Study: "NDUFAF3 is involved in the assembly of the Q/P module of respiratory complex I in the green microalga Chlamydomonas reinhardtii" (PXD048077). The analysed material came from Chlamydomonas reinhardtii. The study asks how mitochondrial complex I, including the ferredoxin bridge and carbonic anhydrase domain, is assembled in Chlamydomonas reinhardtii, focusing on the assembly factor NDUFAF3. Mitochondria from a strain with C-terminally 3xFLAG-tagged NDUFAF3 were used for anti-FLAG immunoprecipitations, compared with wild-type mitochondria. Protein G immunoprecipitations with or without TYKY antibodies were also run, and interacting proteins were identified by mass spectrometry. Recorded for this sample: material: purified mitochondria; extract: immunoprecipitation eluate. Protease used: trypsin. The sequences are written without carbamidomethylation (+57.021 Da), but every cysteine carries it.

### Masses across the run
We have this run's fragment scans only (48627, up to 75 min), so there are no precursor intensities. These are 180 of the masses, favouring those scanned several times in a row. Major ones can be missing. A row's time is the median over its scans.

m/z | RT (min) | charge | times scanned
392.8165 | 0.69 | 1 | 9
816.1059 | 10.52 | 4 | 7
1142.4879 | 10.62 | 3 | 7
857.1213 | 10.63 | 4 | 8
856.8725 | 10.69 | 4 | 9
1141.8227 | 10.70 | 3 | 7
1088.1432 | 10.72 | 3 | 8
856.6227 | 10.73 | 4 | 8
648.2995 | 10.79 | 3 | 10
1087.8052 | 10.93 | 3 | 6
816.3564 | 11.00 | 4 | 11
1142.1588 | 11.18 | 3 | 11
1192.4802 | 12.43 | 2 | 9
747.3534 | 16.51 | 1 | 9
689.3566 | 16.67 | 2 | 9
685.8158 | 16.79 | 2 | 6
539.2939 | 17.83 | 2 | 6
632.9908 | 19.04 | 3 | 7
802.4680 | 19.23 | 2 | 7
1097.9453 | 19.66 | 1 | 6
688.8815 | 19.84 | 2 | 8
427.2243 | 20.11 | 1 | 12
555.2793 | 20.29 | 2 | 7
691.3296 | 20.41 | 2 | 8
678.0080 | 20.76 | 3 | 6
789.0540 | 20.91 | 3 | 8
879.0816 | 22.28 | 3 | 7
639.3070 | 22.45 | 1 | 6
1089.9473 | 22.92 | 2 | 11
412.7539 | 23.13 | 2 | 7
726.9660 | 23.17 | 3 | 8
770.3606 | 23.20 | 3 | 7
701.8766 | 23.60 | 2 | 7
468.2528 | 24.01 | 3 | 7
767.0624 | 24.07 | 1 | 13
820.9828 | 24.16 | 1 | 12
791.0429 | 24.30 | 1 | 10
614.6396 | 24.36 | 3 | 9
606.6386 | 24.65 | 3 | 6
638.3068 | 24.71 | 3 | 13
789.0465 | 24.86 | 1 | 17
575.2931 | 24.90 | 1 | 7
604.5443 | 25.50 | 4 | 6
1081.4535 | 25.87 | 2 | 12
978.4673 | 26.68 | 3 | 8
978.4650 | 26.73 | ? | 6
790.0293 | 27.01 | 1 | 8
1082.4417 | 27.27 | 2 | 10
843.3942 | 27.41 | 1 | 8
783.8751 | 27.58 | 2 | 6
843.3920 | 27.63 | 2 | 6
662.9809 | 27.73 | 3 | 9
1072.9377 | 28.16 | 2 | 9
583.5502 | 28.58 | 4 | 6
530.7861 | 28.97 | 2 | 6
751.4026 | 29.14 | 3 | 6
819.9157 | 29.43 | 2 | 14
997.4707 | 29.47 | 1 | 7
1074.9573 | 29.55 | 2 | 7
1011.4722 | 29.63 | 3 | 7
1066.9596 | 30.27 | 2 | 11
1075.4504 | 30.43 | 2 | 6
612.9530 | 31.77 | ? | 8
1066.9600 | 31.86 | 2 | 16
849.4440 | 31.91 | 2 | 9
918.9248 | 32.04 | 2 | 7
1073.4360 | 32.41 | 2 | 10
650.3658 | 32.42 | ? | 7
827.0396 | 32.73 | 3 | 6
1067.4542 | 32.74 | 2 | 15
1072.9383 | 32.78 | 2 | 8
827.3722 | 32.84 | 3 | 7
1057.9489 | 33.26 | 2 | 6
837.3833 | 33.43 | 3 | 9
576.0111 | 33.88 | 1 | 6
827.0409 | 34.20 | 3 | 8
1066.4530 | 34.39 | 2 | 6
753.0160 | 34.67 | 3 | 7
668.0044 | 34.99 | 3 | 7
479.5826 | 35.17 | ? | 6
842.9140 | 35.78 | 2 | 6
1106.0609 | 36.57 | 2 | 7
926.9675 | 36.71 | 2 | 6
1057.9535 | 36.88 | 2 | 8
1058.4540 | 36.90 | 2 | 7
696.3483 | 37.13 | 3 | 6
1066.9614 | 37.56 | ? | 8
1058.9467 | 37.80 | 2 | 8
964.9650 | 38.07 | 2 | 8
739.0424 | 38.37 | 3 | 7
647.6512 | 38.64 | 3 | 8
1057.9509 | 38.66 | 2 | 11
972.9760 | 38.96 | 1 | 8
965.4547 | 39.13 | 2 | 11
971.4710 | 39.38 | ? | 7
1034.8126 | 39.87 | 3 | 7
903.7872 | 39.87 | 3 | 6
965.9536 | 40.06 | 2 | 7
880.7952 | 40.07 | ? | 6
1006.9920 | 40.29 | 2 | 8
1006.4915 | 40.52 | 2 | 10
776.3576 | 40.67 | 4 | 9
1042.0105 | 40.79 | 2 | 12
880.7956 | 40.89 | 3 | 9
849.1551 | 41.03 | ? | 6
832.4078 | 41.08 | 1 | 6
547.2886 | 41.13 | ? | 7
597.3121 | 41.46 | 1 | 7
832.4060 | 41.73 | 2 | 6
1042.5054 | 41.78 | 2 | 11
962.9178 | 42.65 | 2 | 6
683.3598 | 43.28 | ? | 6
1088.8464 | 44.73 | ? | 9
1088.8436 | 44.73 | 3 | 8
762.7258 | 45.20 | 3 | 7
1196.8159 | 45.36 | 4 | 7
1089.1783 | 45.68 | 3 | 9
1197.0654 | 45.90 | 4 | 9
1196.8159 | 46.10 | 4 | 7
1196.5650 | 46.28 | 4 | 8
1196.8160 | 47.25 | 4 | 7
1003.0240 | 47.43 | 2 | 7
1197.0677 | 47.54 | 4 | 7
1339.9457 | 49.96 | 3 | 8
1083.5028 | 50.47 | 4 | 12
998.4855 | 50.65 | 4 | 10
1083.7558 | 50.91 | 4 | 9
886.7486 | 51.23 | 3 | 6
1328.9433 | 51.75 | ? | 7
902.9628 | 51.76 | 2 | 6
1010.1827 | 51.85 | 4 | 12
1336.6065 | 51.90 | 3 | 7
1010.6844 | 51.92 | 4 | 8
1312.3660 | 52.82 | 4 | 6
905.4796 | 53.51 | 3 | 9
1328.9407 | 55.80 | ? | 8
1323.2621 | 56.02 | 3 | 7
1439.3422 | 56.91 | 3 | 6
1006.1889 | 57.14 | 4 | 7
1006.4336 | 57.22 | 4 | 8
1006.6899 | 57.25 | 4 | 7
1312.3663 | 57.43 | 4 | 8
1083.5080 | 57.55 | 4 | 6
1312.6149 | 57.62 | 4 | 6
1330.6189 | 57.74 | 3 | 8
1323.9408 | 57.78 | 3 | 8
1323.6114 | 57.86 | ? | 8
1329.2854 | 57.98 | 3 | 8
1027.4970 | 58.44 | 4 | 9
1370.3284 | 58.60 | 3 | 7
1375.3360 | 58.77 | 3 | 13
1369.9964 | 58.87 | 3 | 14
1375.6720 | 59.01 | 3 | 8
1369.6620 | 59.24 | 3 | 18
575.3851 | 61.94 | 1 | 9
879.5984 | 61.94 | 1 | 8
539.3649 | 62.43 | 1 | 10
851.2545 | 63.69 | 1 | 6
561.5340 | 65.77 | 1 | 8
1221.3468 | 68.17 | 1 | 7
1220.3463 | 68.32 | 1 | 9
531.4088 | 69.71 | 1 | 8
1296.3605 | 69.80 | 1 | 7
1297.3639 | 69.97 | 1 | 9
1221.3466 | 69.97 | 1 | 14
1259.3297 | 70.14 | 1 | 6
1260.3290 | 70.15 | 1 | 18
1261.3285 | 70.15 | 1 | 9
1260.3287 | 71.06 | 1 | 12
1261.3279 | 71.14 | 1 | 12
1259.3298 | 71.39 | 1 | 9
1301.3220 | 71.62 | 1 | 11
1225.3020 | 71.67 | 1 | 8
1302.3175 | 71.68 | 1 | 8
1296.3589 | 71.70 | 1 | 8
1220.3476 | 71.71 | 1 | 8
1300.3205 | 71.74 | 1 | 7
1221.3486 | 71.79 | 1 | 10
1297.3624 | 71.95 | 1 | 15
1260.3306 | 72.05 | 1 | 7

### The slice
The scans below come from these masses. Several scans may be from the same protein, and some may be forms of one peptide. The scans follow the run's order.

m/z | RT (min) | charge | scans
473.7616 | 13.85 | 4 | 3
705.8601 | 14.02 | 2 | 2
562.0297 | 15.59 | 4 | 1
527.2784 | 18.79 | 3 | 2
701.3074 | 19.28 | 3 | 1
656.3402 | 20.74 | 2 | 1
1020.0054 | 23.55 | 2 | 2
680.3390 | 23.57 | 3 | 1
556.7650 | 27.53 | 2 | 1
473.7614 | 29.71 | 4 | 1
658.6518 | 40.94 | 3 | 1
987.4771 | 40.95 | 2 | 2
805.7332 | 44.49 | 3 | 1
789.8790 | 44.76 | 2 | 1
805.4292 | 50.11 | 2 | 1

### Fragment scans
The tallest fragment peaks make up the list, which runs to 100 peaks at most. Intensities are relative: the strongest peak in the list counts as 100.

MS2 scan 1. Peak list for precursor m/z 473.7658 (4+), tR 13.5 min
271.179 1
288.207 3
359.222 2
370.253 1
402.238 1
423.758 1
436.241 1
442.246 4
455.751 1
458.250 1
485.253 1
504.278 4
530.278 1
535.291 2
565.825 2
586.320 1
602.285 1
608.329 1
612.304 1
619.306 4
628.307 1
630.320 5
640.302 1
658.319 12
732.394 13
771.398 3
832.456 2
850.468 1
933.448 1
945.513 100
Fragment assignments: -
Best hit: not identified

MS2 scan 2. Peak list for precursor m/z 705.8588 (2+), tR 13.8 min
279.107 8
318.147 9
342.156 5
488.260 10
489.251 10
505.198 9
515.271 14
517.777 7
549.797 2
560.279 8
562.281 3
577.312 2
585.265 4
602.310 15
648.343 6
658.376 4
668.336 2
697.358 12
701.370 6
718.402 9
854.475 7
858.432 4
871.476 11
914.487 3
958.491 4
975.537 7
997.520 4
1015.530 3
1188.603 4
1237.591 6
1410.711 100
Fragment assignments: -
Best hit: no confident match

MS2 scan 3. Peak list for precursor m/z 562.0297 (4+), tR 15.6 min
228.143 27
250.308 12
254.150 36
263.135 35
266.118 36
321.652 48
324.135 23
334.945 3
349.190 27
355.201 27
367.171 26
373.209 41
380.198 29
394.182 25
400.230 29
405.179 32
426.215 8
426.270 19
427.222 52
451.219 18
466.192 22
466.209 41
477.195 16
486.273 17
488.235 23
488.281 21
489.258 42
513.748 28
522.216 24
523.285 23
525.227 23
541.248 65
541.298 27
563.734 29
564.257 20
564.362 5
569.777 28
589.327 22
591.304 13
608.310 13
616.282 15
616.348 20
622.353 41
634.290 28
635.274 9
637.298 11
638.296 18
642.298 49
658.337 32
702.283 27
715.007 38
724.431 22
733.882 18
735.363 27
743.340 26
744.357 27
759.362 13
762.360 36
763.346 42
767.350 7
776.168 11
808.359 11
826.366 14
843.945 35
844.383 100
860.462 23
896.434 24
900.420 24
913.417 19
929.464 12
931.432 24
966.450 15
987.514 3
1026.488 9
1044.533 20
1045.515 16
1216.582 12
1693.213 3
Fragment assignments: y4 at 426.215 | y5 at 541.248 | y6 at 642.298 | y6^2 at 321.652 | y7 at 743.340 | y8 at 844.383 | y12 at 1216.582 | y13^2 at 658.337 | b5 at 466.209 | b7 at 634.290 | b8 at 762.360 | y8-H2O at 826.366 | y10-H2O at 1026.488 | y10-H2O^2 at 513.748 | b7-H2O at 616.282 | b8-H2O at 744.357 | b10-NH3 at 913.417 | VTAT internal at 373.209 | PAVTAT internal at 541.298
Best hit: AAHGEPAQPAVTATVTTTN[Deamidated]GGHR
Est. probability: 0.90
Competing matches: none

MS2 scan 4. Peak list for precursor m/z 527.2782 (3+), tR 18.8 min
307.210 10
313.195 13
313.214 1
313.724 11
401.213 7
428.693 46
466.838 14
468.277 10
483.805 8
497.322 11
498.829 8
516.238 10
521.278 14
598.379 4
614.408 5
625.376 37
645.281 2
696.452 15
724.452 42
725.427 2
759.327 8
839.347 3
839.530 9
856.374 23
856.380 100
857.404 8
Fragment assignments: y3 at 401.213 | y4 at 516.238 | y5 at 645.281 | y6 at 759.327 | y7 at 856.380 | y7^2 at 428.693 | b5 at 497.322 | b6 at 625.376 | b6^2 at 313.195 | b7 at 724.452 | b9^2 at 468.277 | y7-NH3 at 839.347 | a7 at 696.452 | prec-H2O^3 at 521.278
Best hit: GRLVAQVPNEDPER
Est. probability: 0.99
Competing matches: none

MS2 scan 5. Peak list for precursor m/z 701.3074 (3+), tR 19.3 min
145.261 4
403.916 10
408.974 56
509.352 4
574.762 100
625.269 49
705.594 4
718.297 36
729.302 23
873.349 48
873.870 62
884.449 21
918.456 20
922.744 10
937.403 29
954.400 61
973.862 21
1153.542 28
Fragment assignments: y7 at 954.400 | y9 at 1153.542 | y14^2 at 873.349 | y15^2 at 937.403 | y15^3 at 625.269 | b10^2 at 574.762 | b15-H2O^2 at 873.870
Best hit: DLKDCMADKAPECETYR
Est. probability: 0.90
Competing matches: none

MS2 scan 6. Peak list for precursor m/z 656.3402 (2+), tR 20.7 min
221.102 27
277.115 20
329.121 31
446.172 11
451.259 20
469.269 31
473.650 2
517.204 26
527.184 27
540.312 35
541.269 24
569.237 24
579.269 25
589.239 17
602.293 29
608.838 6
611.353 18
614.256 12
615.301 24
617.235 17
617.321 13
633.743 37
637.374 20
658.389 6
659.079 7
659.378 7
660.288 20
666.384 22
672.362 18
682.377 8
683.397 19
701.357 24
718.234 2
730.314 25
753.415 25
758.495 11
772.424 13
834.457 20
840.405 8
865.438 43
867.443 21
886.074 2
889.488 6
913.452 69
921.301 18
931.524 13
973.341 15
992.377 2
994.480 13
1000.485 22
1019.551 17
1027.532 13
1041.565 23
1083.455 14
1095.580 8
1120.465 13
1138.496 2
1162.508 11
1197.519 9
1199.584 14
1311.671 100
Fragment assignments: y4 at 469.269 | y5 at 540.312 | y6 at 611.353 | y7 at 682.377 | y8 at 753.415 | y9 at 913.452 | y4-H2O at 451.259
Best hit: IGDICAAAAPQPK
Est. probability: 0.99
Competing matches: none

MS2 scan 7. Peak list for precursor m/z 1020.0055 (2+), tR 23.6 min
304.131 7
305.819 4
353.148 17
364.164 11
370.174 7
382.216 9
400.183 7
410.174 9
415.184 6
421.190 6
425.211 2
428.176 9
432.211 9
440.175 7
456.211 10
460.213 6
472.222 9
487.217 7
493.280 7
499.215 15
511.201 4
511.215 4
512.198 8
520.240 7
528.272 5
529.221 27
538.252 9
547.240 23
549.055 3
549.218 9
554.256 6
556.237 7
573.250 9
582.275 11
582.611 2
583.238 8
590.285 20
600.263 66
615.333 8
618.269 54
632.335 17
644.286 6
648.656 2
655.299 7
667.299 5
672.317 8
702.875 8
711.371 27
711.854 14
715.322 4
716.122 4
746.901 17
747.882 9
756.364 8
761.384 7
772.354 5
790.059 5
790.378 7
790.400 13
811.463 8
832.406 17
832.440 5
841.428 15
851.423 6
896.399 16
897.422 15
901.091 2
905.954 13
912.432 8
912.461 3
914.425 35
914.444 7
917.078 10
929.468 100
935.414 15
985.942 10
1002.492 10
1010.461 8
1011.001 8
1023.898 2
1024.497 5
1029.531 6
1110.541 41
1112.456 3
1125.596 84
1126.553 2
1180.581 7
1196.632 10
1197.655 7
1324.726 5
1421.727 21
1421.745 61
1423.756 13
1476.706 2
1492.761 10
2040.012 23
Fragment assignments: y5 at 632.335 | y6 at 761.384 | y7 at 832.406 | y8 at 929.468 | y10 at 1125.596 | y11 at 1196.632 | y13 at 1421.745 | y13^2 at 711.371 | y14 at 1492.761 | y14^2 at 746.901 | y15^2 at 790.400 | b6 at 547.240 | b7 at 618.269 | b8 at 715.322 | b10 at 914.425 | b12 at 1110.541 | y4-NH3 at 528.272 | y8-NH3 at 912.432 | b6-H2O at 529.221 | b7-H2O at 600.263 | b10-H2O at 896.399 | b16-H2O at 1476.706 | prec-H2O^2 at 1011.001 | PQAPV internal at 493.280
Best hit: ASAETSAPQAPVPAESQELR
Est. probability: 0.99
Competing matches: none

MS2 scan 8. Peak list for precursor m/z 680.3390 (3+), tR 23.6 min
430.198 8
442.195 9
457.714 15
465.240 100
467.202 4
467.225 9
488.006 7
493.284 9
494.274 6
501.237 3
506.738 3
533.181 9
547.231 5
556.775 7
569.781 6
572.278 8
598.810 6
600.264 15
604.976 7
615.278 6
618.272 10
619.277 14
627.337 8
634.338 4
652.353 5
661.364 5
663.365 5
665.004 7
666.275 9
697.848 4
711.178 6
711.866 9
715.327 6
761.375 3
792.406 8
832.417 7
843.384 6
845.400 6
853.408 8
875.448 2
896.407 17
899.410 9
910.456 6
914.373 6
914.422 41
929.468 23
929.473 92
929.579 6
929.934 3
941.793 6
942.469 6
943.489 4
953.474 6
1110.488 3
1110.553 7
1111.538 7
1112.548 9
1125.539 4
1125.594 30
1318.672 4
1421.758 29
Same neutral mass as scan 7, at another charge and at about the same time. Shared peaks include scan 7's b8, b10, b12, y6, y7, y8, y10 and y13.
Fragment assignments: y6 at 761.375 | y7 at 832.417 | y8 at 929.468 | y8^2 at 465.240 | y10 at 1125.594 | y11^2 at 598.810 | y13 at 1421.758 | b6 at 547.231 | b7 at 618.272 | b8 at 715.327 | b9 at 843.384 | b10 at 914.422 | b12 at 1110.553 | b5-H2O at 442.195 | b7-H2O at 600.264 | b10-H2O at 896.407
Best hit: ASAETSAPQAPVPAESQELR
Est. probability: 0.90
Competing matches: none

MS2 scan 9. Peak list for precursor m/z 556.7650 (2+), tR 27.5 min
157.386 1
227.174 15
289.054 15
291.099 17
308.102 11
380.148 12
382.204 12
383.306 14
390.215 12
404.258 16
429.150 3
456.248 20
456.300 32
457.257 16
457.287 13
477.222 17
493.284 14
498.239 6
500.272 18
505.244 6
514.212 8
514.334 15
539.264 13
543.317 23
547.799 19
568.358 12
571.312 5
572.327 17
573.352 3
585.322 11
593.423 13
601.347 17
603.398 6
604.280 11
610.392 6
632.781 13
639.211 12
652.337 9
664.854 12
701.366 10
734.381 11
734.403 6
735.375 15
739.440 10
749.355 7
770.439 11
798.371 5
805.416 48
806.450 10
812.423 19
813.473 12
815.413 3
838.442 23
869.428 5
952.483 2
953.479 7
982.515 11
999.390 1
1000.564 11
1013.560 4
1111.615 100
Fragment assignments: y4 at 456.300 | y5 at 571.312 | y6 at 734.381 | y7 at 805.416 | y8 at 952.483 | b2 at 308.102 | b5-H2O at 639.211
Best hit: CFAYDPAIR
Est. probability: 0.90
Competing matches: none

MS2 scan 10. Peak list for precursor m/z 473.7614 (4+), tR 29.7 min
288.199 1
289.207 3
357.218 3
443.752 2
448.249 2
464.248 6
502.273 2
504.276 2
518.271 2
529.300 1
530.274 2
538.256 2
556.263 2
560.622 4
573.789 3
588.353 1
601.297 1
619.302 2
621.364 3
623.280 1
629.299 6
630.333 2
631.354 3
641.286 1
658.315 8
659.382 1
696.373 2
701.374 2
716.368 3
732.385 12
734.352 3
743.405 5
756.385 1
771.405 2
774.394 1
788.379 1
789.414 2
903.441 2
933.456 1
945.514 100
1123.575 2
Fragment assignments: -
Best hit: no reliable match

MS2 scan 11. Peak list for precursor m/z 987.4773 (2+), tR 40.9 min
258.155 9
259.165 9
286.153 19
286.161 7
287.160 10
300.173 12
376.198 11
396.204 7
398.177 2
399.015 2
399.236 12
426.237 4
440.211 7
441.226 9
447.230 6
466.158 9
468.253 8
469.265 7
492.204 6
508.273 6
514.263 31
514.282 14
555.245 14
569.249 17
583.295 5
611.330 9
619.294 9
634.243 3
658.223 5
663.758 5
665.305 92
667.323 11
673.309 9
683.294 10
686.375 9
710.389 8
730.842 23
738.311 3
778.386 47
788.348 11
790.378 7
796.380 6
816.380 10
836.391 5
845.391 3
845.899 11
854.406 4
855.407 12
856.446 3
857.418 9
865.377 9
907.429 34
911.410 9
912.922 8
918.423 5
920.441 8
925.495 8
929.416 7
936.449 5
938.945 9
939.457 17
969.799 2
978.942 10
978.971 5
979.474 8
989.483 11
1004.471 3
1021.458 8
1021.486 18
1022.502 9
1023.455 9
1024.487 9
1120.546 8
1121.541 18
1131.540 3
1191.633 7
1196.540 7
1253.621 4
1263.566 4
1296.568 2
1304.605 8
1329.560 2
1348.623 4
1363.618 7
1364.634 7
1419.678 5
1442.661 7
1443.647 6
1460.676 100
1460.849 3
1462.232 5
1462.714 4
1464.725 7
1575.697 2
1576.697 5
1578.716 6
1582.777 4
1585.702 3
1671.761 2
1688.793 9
Fragment assignments: y3 at 376.198 | y4 at 447.230 | y6 at 665.305 | y7 at 778.386 | y8 at 907.429 | y9 at 1021.486 | y10 at 1120.546 | y12 at 1363.618 | y13 at 1460.676 | y13^2 at 730.842 | y14 at 1575.697 | y14^2 at 788.348 | y15 at 1688.793 | b2 at 286.153 | b3 at 399.236 | b4 at 514.263 | b5 at 611.330 | b7 at 854.406 | b10 at 1196.540 | y12-H2O^2 at 673.309 | y13-H2O at 1442.661 | y13-NH3 at 1443.647 | y15-NH3 at 1671.761 | y16-NH3^2 at 929.416 | b7-H2O at 836.391 | b8-NH3 at 936.449 | a2 at 258.155 | prec-NH3^2 at 978.971 | LDPN internal at 440.211 | PNEVNE internal at 683.294 | prec-NH3^2 13C at 979.474
Best hit: VWLDPNEVNEISMANSR
Est. probability: 0.99
Competing matches: none

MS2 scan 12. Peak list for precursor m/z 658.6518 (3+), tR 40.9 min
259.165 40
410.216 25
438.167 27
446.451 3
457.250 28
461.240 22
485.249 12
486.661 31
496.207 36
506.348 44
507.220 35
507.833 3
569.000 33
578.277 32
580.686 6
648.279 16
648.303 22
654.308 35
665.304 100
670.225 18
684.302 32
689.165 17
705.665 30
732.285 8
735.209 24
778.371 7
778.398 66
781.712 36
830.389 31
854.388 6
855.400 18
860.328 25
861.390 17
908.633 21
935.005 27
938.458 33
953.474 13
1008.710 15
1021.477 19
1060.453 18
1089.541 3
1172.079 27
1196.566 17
Same neutral mass as scan 11, in a different charge state and at about the same time. Recurring here: scan 11's b10, y6, y7 and y9.
Fragment assignments: y5 at 578.277 | y6 at 665.304 | y7 at 778.398 | y9 at 1021.477 | b8 at 953.474 | b10 at 1196.566 | y6-NH3 at 648.279
Best hit: VWLDPNEVNEISMANSR
Est. probability: 0.90
Competing matches: none

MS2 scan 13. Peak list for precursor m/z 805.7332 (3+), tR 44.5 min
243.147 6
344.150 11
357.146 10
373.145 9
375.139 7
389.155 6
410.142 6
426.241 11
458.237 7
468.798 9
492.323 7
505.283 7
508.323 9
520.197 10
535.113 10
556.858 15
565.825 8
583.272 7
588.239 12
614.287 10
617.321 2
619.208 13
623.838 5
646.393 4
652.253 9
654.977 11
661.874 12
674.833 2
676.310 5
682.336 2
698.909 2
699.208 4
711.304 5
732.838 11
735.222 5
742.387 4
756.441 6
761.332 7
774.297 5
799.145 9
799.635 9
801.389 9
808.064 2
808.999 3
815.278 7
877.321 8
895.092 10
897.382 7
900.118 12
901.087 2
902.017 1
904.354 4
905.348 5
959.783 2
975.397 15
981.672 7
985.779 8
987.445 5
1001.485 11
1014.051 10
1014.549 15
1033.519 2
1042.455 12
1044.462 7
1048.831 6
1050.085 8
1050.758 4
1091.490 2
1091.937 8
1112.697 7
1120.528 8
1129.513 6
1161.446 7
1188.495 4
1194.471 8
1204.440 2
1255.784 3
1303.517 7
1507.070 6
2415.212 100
Fragment assignments: y9^2 at 508.323 | y10 at 1112.697 | y10^2 at 556.858 | y15^2 at 756.441 | y20^2 at 1014.051 | b4 at 389.155 | b6 at 619.208 | b9 at 904.354 | b10 at 975.397 | b12 at 1161.446 | b14 at 1303.517 | b8-H2O at 815.278 | prec at 2415.212 | y20^2 13C at 1014.549
Best hit: MDAADDDVAAADAAPPALLLVHPR
Est. probability: 0.90
Competing matches: none

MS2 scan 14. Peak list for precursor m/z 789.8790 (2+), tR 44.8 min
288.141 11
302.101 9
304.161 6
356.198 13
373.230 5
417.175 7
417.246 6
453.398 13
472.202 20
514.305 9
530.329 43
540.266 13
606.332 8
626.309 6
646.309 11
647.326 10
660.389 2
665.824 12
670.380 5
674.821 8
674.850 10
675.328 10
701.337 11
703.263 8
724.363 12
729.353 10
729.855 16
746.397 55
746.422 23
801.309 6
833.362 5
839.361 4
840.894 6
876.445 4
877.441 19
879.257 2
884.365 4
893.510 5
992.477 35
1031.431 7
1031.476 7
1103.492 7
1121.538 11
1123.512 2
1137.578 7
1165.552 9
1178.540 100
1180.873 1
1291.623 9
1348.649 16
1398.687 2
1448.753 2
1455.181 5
Fragment assignments: y2 at 304.161 | y3 at 417.246 | y4 at 530.329 | y6 at 746.397 | y7 at 877.441 | y8 at 992.477 | y10 at 1178.540 | y11 at 1291.623 | y11^2 at 646.309 | y12 at 1348.649 | y12^2 at 674.821 | y13^2 at 724.363 | b3 at 288.141 | b8 at 833.362 | y9-H2O at 1103.492 | y12-H2O^2 at 665.824 | b10-H2O at 1031.431 | GED internal at 302.101 | y12^2 13C at 675.328
Best hit: MVGIGEDMSELIER
Est. probability: 0.99
Competing matches: none

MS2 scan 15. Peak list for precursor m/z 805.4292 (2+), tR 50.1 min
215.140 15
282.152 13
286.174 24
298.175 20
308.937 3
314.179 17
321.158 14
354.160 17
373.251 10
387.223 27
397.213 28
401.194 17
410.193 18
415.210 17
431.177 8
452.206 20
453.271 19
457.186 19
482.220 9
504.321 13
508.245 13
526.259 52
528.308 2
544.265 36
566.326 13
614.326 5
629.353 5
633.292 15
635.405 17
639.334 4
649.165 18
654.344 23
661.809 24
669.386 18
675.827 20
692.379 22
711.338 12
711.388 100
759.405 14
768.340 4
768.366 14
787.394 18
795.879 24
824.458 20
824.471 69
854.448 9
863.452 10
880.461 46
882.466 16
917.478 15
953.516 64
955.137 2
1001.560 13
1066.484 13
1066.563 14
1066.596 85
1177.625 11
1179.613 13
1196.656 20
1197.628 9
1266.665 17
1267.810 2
Fragment assignments: y4 at 614.326 | y5 at 711.388 | y6 at 824.471 | y7 at 953.516 | y8 at 1066.596 | y10 at 1266.665 | b5 at 544.265 | y2-NH3 at 321.158 | y9-H2O at 1177.625 | b4-H2O at 397.213 | b5-H2O at 526.259 | b6-H2O at 639.334 | LELP internal at 453.271
Best hit: ETLAELELPYLYR
Est. probability: 0.99
Competing matches: none

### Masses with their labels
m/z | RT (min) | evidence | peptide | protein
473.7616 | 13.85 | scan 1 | not assigned | -
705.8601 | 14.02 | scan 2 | not assigned | -
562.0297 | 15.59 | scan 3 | AAHGEPAQPAVTATVTTTN[Deamidated]GGHR | 3-ketoacyl-CoA synthase (A0A2K3CQF4)
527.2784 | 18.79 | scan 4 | GRLVAQVPNEDPER | RIB43a
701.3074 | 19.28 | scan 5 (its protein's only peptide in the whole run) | DLKDCMADKAPECETYR | Mitochondrial cytochrome c oxidase assembly protein PET191 (A8JCU9) (rests on one peptide)
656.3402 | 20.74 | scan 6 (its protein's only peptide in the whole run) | IGDICAAAAPQPK | Calpain catalytic domain-containing protein (A0A2K3E334) (rests on one peptide)
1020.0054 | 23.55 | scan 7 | ASAETSAPQAPVPAESQELR | GST N-terminal domain-containing protein (A0A2K3DMQ1)
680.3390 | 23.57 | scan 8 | ASAETSAPQAPVPAESQELR | GST N-terminal domain-containing protein (A0A2K3DMQ1)
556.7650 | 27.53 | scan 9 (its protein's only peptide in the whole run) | CFAYDPAIR | cyclin-dependent kinase (A8JEV2) (rests on one peptide)
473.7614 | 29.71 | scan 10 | not assigned | -
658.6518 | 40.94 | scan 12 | VWLDPNEVNEISMANSR | Ribosomal protein L19 (A8IA18)
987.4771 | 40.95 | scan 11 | VWLDPNEVNEISMANSR | Ribosomal protein L19 (A8IA18)
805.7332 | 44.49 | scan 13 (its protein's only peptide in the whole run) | MDAADDDVAAADAAPPALLLVHPR | Hflx-type G domain-containing protein (A0A2K3DLG8) (rests on one peptide)
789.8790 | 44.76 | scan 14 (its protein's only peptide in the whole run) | MVGIGEDMSELIER | Uncharacterized protein (A8IRD3) (rests on one peptide)
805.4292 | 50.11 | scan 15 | ETLAELELPYLYR | GST N-terminal domain-containing protein (A0A2K3DMQ1)

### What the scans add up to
- Scans 7, 8 and 15: 2 peptides of GST N-terminal domain-containing protein (CHLRE_06g261500v5, A0A2K3DMQ1). These scans cover residues 29-48 and 261-273 of its 324 residues.